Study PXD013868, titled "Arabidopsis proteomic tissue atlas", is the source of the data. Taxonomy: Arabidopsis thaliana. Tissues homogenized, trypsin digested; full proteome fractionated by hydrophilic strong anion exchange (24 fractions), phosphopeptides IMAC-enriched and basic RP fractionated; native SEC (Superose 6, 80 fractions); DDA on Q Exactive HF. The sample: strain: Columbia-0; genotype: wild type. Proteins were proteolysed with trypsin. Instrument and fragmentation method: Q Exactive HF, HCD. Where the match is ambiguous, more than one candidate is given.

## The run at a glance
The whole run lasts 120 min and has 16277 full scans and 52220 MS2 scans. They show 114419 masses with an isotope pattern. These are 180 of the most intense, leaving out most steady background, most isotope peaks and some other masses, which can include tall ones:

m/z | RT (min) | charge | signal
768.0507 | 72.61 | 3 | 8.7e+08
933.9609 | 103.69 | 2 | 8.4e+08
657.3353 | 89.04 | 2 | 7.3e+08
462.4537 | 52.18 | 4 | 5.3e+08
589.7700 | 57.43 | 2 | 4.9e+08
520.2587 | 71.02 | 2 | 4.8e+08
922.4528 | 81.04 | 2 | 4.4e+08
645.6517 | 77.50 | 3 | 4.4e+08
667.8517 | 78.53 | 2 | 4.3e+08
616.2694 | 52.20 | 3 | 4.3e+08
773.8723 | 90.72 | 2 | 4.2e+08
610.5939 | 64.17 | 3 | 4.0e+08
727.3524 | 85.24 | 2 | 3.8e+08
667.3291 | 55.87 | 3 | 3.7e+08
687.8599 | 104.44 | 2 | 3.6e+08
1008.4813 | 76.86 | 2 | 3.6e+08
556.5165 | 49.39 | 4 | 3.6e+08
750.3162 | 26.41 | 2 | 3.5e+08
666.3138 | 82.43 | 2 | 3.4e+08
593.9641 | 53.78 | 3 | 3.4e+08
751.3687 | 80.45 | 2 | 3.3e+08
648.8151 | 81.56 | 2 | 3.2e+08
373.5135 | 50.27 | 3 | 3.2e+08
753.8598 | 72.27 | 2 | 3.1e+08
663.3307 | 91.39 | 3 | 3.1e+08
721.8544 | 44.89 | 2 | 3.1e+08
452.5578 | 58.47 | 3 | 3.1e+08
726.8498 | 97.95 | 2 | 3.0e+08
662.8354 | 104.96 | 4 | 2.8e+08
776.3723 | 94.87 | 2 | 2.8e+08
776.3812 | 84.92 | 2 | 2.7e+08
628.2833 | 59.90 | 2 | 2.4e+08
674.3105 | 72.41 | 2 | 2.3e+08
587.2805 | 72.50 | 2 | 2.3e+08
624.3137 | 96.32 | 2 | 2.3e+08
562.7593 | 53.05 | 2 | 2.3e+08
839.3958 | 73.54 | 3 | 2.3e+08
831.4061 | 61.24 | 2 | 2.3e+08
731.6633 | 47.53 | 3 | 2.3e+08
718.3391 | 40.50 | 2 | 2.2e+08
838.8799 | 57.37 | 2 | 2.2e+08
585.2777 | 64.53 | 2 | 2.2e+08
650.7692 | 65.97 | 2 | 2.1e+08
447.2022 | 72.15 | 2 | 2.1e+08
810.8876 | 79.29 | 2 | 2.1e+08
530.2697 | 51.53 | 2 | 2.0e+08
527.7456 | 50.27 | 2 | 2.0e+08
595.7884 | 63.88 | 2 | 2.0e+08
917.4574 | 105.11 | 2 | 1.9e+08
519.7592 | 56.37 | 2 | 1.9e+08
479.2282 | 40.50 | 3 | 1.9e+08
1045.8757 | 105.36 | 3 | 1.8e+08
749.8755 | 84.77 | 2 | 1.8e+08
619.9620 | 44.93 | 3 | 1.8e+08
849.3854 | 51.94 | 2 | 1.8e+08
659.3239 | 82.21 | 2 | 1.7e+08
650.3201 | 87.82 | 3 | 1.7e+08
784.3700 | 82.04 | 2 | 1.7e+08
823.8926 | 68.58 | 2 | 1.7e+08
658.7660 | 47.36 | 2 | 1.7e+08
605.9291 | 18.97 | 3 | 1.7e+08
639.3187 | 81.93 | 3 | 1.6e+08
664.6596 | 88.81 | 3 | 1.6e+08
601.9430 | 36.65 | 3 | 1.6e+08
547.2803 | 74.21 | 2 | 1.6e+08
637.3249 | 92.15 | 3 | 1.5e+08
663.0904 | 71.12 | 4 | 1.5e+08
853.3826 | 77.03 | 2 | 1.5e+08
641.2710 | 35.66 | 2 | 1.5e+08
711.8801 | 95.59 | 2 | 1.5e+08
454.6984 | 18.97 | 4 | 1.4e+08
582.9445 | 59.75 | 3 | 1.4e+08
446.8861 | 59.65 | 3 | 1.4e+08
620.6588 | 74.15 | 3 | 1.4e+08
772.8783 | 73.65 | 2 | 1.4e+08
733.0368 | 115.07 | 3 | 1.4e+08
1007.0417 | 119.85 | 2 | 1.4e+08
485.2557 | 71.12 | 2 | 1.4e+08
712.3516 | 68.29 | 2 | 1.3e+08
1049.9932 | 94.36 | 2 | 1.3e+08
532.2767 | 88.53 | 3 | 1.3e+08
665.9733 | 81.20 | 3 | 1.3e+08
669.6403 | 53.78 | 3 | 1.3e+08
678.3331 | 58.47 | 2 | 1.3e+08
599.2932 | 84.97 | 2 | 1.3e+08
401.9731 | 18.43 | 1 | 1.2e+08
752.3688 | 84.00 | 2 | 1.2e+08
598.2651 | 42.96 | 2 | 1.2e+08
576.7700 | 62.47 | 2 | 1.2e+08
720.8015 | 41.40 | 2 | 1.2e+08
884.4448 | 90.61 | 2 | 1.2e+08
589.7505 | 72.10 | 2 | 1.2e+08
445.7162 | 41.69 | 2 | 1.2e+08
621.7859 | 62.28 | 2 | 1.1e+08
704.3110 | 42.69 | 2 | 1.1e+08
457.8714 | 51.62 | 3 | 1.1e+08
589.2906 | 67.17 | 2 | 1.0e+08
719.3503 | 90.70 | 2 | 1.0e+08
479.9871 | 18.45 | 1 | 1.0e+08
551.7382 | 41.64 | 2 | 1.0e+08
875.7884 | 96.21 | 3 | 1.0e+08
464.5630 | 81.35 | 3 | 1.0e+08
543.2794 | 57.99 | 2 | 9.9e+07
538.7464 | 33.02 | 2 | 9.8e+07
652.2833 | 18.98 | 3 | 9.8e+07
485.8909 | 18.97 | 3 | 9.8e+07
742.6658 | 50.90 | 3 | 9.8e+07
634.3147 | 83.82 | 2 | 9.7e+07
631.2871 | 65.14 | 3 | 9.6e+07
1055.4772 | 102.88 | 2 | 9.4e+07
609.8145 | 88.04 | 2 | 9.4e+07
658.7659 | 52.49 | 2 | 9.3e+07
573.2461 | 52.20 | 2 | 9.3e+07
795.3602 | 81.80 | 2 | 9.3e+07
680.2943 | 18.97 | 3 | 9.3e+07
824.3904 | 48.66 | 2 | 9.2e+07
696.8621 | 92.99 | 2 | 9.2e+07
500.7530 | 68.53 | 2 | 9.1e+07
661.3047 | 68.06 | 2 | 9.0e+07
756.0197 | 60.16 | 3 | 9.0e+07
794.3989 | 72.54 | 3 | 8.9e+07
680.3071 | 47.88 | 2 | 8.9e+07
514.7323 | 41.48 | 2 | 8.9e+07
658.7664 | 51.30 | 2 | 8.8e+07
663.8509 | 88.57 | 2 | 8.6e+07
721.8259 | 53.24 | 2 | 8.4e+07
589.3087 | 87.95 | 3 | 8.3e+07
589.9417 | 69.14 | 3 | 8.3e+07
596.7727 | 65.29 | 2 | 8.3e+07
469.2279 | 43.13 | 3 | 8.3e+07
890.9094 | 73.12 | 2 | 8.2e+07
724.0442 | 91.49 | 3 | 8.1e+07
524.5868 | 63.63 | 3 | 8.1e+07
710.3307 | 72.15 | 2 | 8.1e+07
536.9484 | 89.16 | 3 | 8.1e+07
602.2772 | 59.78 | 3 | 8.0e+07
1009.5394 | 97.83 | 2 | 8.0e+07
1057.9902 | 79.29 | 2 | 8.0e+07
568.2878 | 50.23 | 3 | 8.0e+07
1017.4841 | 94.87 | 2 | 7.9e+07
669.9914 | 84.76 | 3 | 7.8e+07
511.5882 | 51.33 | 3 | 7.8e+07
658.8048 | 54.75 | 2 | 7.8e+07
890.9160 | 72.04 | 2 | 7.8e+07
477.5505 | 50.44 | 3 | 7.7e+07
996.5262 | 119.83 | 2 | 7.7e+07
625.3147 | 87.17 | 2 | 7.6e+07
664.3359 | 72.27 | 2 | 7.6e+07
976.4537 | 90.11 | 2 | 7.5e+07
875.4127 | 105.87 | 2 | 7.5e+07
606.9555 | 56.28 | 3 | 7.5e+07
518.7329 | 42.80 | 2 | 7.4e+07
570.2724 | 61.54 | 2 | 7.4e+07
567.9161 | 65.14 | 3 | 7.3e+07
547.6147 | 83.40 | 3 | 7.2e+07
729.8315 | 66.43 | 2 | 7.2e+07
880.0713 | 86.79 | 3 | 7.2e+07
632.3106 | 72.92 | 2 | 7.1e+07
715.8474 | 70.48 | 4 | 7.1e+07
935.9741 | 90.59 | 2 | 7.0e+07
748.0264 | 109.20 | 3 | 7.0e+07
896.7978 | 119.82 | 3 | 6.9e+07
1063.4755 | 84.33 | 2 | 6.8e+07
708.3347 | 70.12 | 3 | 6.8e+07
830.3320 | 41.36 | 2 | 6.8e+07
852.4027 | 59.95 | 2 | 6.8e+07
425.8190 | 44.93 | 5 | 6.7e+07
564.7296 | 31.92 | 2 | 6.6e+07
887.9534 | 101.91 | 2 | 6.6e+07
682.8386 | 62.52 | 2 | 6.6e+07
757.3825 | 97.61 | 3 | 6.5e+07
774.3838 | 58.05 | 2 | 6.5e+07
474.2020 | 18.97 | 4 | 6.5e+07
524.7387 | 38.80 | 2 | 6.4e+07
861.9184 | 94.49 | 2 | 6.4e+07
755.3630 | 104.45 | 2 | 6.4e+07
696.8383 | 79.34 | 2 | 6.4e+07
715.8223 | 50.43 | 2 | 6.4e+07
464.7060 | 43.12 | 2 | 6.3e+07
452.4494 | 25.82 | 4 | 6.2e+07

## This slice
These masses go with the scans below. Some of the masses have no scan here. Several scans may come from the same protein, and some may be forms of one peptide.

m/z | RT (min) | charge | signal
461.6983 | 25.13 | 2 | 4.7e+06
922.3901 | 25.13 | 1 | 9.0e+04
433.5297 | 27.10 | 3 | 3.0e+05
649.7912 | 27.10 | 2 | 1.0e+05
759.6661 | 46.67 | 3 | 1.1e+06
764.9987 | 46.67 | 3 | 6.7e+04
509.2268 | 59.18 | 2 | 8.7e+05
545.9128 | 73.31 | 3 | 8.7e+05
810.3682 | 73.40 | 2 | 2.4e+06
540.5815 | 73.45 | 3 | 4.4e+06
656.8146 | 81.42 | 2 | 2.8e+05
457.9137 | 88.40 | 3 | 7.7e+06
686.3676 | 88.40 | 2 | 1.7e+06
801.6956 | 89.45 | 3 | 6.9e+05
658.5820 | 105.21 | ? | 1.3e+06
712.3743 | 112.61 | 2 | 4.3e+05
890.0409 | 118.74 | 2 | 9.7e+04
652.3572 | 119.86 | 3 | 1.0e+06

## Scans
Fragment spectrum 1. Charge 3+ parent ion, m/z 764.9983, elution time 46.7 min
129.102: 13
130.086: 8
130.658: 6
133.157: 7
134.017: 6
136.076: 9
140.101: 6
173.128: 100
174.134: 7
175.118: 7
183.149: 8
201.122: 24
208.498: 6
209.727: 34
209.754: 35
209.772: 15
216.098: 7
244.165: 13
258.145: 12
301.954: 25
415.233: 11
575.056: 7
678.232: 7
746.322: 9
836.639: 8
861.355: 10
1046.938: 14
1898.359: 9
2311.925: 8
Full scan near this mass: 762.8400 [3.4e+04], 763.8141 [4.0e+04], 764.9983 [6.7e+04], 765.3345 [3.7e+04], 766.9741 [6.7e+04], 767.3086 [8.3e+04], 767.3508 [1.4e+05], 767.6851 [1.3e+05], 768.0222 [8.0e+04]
First choice: SIGAEDDKPSAM[+15.9949]DVDSEN[+0.9840]GNPK
Reliability: probable
Peak labels:
173.128,a2
201.122,b2
1046.938,y20++
244.165,y2
129.102,y1-H2O
258.145,b3
415.233,y4
861.355,y8
746.322,y7
130.086,y1-NH3
174.134,a2 isotope

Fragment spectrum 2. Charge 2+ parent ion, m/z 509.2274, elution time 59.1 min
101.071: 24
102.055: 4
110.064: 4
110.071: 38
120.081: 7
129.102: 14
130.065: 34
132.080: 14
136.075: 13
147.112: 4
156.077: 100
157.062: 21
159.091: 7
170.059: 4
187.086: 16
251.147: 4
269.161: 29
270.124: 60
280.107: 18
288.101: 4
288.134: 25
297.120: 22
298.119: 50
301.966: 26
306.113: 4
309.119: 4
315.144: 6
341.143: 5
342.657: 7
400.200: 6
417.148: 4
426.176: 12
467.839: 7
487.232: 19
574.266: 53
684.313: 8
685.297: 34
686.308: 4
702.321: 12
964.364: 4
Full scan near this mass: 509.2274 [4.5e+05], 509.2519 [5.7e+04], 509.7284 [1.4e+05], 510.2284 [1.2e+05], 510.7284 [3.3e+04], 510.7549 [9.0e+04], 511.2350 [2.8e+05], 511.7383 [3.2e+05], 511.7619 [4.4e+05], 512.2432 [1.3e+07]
First choice: EWQSSMLH
Reliability: confident
Peak labels:
156.077,y1
574.266,y5
298.119,b2-H2O
110.071,immonium H
685.297,y6-NH3
269.161,y2
288.134,a2
101.071,immonium Q
487.232,y4
702.321,y6
426.176,b3-H2O
684.313,y6-H2O
159.091,immonium W
342.657,y6-H2O++
400.200,y3
315.144,int(WQ)
102.055,a1
306.113,int(SSM)
288.101,int(SSM-H2O)

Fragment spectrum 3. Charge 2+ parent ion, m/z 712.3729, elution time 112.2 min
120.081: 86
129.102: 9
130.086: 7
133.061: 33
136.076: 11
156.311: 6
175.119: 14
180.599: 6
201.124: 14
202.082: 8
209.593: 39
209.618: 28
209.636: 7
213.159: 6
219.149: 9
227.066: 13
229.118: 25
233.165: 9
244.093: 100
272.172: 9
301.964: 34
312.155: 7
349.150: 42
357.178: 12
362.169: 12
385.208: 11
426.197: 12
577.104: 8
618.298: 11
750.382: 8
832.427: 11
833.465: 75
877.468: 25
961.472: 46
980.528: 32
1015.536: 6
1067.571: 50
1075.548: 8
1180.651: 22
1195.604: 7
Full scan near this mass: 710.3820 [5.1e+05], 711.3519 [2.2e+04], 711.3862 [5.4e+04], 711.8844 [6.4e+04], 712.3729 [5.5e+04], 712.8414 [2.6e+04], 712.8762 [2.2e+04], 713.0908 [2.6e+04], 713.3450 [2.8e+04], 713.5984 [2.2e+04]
First choice: DQLSFPYVLWR
Reliability: confident
Peak labels:
244.093,b2
120.081,immonium F
833.465,y6
1067.571,y8
980.528,y7
1180.651,y9
201.124,int(LS)
175.119,y1
227.066,b2-NH3
357.178,b3
426.197,b4-H2O
136.076,immonium Y
213.159,int(VL)

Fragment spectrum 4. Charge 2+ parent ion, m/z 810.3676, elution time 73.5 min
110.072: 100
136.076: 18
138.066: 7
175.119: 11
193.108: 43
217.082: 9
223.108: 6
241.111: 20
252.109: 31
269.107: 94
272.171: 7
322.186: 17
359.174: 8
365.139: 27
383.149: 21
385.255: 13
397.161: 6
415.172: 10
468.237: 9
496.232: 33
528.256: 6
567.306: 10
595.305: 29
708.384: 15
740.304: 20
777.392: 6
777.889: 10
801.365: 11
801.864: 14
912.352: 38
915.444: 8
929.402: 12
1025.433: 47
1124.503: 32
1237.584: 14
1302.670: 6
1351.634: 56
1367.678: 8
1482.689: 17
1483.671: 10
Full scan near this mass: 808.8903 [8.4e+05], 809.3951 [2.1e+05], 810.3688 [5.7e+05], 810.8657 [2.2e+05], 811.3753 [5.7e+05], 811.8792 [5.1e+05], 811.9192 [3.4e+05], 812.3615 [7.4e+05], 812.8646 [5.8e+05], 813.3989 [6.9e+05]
First choice: HMNLVLGDC[+57.0215]EEFR
Reliability: confident
Peak labels:
110.072,immonium H
269.107,b2
1351.634,y11
1025.433,y8
912.352,y7
496.232,b4
1124.503,y9
595.305,b5
365.139,b3-H2O
383.149,b3
740.304,y5
241.111,a2
1482.689,y12
322.186,y2
708.384,b6
801.864,p-NH3++
1237.584,y10
801.365,p-H2O++
175.119,y1
567.306,a5
468.237,a4
359.174,int(MNL)

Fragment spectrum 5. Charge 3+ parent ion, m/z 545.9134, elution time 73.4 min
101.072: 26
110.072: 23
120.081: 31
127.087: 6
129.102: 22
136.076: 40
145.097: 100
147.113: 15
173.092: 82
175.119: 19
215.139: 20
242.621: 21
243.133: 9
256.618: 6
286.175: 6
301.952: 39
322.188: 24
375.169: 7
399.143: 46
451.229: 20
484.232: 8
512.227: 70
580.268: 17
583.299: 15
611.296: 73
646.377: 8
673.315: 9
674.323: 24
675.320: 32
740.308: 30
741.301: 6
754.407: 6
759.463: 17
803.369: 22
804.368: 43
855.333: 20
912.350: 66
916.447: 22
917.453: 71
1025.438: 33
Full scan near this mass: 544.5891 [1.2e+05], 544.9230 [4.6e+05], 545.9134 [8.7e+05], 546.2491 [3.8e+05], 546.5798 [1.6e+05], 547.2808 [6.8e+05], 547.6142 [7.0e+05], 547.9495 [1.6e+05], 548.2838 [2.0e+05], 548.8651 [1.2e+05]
Compared with scan 4, the neutral mass is about 16.00 Da heavier. The peaks in common include scan 4's y1, y2, y5, y7 and y8. Shifted by that mass: that scan's b3 to 399.143, b4 to 512.227, b5 to 611.296.
First choice: HM[+15.9949]NLVLGDC[+57.0215]EEFR
Reliability: confident
Peak labels:
611.296,b5
512.227,b4
912.350,y7
399.143,b3
1025.438,y8
120.081,immonium F
740.308,y5
322.188,y2
110.072,immonium H
855.333,y6
451.229,y3
175.119,y1
580.268,y4
583.299,a5
484.232,a4
375.169,int(M[+15.9949]NL)
256.618,b4++

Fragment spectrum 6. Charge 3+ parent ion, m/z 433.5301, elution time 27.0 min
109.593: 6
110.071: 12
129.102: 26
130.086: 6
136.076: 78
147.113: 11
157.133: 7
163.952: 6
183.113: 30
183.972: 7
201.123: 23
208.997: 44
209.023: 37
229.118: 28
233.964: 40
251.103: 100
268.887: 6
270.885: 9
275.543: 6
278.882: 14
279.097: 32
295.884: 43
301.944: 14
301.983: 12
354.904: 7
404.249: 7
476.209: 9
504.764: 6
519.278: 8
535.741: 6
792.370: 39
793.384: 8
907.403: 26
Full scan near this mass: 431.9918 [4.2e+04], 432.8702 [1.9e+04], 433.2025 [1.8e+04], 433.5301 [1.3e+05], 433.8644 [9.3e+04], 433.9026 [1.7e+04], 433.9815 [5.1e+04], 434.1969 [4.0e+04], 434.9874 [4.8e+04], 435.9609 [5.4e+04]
First choice: LDYDGSEDEKK
Reliability: confident
Peak labels:
136.076,immonium Y
792.370,y7
229.118,b2
907.403,y8
129.102,y1-H2O
201.123,a2
147.113,y1
519.278,y4
404.249,y3
535.741,y9++
130.086,y1-NH3

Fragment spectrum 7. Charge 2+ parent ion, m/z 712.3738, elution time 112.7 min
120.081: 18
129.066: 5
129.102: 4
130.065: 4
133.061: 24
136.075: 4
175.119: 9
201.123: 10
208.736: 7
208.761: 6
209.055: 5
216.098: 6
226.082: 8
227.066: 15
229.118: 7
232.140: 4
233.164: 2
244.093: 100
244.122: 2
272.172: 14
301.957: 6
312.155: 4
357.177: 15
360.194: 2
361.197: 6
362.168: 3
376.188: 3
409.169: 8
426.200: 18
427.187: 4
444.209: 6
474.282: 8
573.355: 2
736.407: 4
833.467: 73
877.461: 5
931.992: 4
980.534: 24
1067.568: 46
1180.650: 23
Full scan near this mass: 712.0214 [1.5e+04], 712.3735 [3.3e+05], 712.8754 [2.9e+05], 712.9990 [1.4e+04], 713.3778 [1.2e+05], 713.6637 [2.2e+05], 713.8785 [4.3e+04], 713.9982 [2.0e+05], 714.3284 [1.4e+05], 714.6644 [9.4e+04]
The same precursor as scan 3. Recurring here: scan 3's b2, b3, y1, y6, y7, y8 and y9.
First choice: DQLSFPYVLWR
Reliability: confident
Peak labels:
244.093,b2
833.467,y6
1067.568,y8
980.534,y7
1180.650,y9
120.081,immonium F
426.200,b4-H2O
357.177,b3
227.066,b2-NH3
201.123,int(LS)
175.119,y1
474.282,y3
226.082,b2-H2O
444.209,b4
216.098,a2
361.197,y2
136.075,immonium Y
736.407,y5
573.355,y4
360.194,y5-NH3++

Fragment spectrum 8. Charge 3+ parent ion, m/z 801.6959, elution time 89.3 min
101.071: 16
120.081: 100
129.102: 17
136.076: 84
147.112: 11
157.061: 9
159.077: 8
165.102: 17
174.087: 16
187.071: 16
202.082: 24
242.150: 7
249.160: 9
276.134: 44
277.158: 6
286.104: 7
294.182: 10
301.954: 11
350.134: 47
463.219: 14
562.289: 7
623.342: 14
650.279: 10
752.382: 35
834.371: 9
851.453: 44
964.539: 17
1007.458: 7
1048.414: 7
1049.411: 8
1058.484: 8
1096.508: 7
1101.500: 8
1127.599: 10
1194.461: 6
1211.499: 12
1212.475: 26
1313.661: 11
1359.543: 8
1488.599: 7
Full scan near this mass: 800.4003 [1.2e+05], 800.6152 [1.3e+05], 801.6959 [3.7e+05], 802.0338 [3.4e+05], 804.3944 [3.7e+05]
First choice: NSSTSGLNFFHN[+0.9840]GEFESSLAEK
Reliability: possible
Lower-ranked matches: NSSTSGLN[+0.9840]FFHNGEFESSLAEK (unlikely)
Peak labels under the best match:
120.081,immonium F
202.082,b2
129.102,y1-H2O
174.087,a2
147.112,y1
1101.500,y20++
1096.508,y10
1007.458,y18++

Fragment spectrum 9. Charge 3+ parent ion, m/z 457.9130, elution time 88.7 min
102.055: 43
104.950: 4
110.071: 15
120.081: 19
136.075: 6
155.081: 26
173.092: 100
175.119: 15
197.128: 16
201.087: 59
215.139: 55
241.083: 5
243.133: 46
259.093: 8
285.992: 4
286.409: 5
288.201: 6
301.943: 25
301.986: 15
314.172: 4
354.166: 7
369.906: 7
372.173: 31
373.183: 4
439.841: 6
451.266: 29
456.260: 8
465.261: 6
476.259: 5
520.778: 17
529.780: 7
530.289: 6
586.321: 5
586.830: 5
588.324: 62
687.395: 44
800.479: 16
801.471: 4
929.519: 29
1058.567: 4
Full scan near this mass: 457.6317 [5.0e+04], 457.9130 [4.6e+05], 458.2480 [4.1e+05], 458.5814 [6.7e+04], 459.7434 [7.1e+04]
First choice: AELEEIVHYLR
Reliability: confident
Peak labels:
173.092,a2
588.324,y4
201.087,b2
215.139,int(EL-CO)
243.133,int(EL)
687.395,y5
102.055,immonium E
372.173,int(ELE)
929.519,y7
451.266,y3
520.778,y8-H2O++
800.479,y6
110.071,immonium H
175.119,y1
259.093,int(EE)
456.260,y7-H2O++
354.166,int(ELE-H2O)
529.780,y8++
288.201,y2
465.261,y7++
136.075,immonium Y
586.321,y9++
241.083,int(EE-H2O)
314.172,b3
1058.567,y8

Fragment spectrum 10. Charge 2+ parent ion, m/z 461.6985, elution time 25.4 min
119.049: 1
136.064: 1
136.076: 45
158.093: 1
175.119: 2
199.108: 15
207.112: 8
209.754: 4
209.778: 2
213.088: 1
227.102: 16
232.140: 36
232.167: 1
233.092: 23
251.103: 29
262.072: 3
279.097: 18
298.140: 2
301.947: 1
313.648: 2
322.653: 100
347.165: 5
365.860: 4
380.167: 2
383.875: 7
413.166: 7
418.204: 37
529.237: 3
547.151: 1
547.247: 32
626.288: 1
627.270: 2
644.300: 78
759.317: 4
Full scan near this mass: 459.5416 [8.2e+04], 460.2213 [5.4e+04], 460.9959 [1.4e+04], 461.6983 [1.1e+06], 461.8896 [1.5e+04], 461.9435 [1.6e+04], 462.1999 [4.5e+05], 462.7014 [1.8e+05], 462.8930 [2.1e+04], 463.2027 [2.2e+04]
First choice: YDPEADGR
Reliability: confident
Peak labels:
322.653,y6++
644.300,y6
136.076,immonium Y
418.204,y4
232.140,y2
547.247,y5
251.103,a2
279.097,b2
227.102,int(PE)
199.108,int(PE-CO)
413.166,int(DPEA)
347.165,y3
529.237,y5-H2O
313.648,y6-H2O++
298.140,int(PEA)
627.270,y6-NH3
175.119,y1
380.167,y7++
213.088,int(DP)
158.093,y1-NH3
626.288,y6-H2O

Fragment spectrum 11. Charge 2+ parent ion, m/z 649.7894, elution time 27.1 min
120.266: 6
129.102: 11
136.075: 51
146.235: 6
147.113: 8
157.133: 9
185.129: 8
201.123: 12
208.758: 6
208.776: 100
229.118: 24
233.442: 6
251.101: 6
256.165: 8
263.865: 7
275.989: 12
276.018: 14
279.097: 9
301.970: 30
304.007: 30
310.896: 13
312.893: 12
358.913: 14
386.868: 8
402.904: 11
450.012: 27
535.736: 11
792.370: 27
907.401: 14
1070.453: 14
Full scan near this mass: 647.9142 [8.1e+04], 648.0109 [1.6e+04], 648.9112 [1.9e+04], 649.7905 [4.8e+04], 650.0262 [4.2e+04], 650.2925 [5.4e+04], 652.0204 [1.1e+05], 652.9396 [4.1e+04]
The same neutral mass as scan 6, in a different charge state and at about the same time. Shared peaks include scan 6's b2, y1, y7, y8 and y9++.
First choice: LDYDGSEDEKK
Reliability: probable
Peak labels:
136.075,immonium Y
792.370,y7
229.118,b2
1070.453,y9
907.401,y8
201.123,a2
535.736,y9++
129.102,y1-H2O
147.113,y1

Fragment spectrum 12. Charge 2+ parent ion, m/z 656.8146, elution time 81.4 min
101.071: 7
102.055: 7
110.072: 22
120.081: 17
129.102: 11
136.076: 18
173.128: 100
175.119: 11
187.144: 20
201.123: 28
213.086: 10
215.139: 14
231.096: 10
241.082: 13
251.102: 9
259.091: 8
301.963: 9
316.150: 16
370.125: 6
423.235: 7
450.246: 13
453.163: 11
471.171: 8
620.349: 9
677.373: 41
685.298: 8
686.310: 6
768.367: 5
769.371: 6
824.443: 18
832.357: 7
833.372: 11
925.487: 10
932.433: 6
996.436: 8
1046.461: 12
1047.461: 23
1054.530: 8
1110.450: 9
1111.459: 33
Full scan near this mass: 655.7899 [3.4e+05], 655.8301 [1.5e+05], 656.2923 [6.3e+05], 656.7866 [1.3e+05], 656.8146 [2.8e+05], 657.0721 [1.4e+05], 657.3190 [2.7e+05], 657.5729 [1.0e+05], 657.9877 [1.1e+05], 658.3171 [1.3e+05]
First choice: EEETFGGLGAFR
Reliability: confident
Peak labels:
677.373,y7
824.443,y8
120.081,immonium F
241.082,b2-H2O
450.246,y4
175.119,y1
925.487,y9
231.096,a2
620.349,y6
259.091,b2
1054.530,y10
471.171,b4-H2O
102.055,a1
370.125,b3-H2O
Further peaks fit a co-eluting peptide: TVDYFM[+15.9949]DFTR [z=2] - b2 201.123, b3 316.150, y3 423.235, y5 685.298, y8 1110.450

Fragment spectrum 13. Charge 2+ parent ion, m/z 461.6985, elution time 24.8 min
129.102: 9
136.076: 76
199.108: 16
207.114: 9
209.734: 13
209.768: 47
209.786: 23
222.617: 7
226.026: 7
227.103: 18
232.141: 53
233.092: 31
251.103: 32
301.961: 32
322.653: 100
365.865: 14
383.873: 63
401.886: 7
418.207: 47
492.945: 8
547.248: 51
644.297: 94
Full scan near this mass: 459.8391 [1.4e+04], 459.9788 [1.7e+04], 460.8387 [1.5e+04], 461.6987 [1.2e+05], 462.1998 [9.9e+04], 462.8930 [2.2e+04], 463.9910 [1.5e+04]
The same precursor as scan 10. Shared peaks include scan 10's y2, y4, y5, y6 and y6++.
First choice: YDPEADGR
Reliability: confident
Peak labels:
322.653,y6++
644.297,y6
136.076,immonium Y
232.141,y2
547.248,y5
418.207,y4
251.103,a2
227.103,int(PE)
199.108,int(PE-CO)

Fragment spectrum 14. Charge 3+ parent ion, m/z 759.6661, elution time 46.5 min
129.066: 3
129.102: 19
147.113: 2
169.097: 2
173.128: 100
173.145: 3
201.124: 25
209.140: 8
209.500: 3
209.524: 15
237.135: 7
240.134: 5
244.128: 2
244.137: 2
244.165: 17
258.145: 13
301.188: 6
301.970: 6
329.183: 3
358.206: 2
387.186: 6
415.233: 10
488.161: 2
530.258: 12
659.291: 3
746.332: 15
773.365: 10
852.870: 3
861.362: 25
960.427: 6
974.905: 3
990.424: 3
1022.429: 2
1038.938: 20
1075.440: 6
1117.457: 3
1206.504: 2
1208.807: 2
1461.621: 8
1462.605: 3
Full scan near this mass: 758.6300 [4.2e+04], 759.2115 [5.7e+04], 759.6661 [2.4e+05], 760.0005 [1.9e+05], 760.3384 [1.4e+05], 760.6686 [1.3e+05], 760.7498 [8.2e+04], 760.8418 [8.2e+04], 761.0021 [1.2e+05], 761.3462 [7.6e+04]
Compared with scan 1, this peptide measures about 16.00 Da lighter. Recurring here: scan 1's b2, b3, y2, y4, y7 and y8. Moved by the same mass, divided by the ion's charge: scan 1's y20++ to 1038.938.
First choice: SIGAEDDKPSAMDVDSEN[+0.9840]GNPK
Reliability: confident
Peak labels:
173.128,a2
201.124,b2
861.362,y8
1038.938,y20++
129.102,y1-H2O
244.165,y2
746.332,y7
258.145,b3
530.258,y5
415.233,y4
1461.621,y14
1075.440,y10
960.427,y9
301.188,a4
240.134,b3-H2O
659.291,y6
329.183,b4
974.905,y18++
852.870,y16++
129.066,int(GA)
147.113,y1
1206.504,y11
244.128,int(DK)
358.206,y3

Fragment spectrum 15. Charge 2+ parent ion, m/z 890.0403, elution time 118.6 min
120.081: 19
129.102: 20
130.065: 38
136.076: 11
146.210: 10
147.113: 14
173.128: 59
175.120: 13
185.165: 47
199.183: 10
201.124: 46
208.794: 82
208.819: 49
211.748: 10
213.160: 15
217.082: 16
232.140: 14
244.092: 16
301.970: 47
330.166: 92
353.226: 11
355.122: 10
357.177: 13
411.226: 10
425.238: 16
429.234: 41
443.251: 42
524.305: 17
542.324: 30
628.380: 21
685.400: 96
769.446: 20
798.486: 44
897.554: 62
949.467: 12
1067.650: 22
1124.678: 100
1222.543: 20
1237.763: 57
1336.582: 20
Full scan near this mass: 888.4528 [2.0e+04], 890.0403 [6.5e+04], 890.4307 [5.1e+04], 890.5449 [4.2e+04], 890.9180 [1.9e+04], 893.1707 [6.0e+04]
First choice: VISEILGGIVLGPSVLGR
Reliability: confident
Peak labels:
1124.678,y12
685.400,y7
330.166,int(ISE)
897.554,y9
173.128,int(IS-CO)
1237.763,y13
185.165,a2
201.124,int(IS)
798.486,y8
443.251,int(ISEI)
429.234,b4
542.324,b5
1067.650,y11
628.380,y6
769.446,b8
524.305,b5-H2O
217.082,int(SE)
213.160,b2
232.140,y2
175.120,y1
411.226,b4-H2O

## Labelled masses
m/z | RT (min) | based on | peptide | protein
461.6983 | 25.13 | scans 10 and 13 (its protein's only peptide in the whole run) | YDPEADGR | PDIL5-3 (rests on one peptide)
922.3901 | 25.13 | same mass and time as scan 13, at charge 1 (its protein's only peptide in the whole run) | YDPEADGR | PDIL5-3 (rests on one peptide)
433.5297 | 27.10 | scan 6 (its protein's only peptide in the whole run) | LDYDGSEDEKK | SFH3 (rests on one peptide)
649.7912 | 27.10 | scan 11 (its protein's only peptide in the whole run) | LDYDGSEDEKK | SFH3 (rests on one peptide)
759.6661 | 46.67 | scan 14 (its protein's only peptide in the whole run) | SIGAEDDKPSAMDVDSEN[+0.9840]GNPK | ABH1 (rests on one peptide)
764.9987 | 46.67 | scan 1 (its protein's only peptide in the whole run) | SIGAEDDKPSAM[+15.9949]DVDSEN[+0.9840]GNPK | ABH1 (rests on one peptide)
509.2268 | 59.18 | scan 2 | EWQSSMLH | NIT1 (or a close relative)
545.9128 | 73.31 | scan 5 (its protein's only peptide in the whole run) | HM[+15.9949]NLVLGDC[+57.0215]EEFR | Small nuclear ribonucleoprotein-associated protein (A0A384KCA8) (rests on one peptide)
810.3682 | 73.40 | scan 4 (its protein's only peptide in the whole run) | HMNLVLGDC[+57.0215]EEFR | Small nuclear ribonucleoprotein-associated protein (A0A384KCA8) (rests on one peptide)
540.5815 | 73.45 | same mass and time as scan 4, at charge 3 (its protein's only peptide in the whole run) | HMNLVLGDC[+57.0215]EEFR | Small nuclear ribonucleoprotein-associated protein (A0A384KCA8) (rests on one peptide)
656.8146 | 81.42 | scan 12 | EEETFGGLGAFR | FTSH4
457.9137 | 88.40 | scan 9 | AELEEIVHYLR | FTSH4
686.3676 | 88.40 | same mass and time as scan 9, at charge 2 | AELEEIVHYLR | FTSH4
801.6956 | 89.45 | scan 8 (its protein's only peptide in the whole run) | NSSTSGLNFFHN[+0.9840]GEFESSLAEK (only a guess) | ABH1, if the peptide is right (rests on one peptide)
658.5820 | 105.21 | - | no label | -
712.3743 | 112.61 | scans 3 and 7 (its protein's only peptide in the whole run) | DQLSFPYVLWR | Dirigent protein (A0A7G2FCZ9) (rests on one peptide)
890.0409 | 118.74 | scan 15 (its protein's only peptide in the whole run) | VISEILGGIVLGPSVLGR | CHX15 (rests on one peptide)
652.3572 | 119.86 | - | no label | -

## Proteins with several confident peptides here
- Scans 9 and 12: 2 peptides of ATP-dependent zinc metalloprotease FTSH 4, mitochondrial (FTSH4, O80983). These scans cover residues 137-148 and 237-247 of its 717 residues.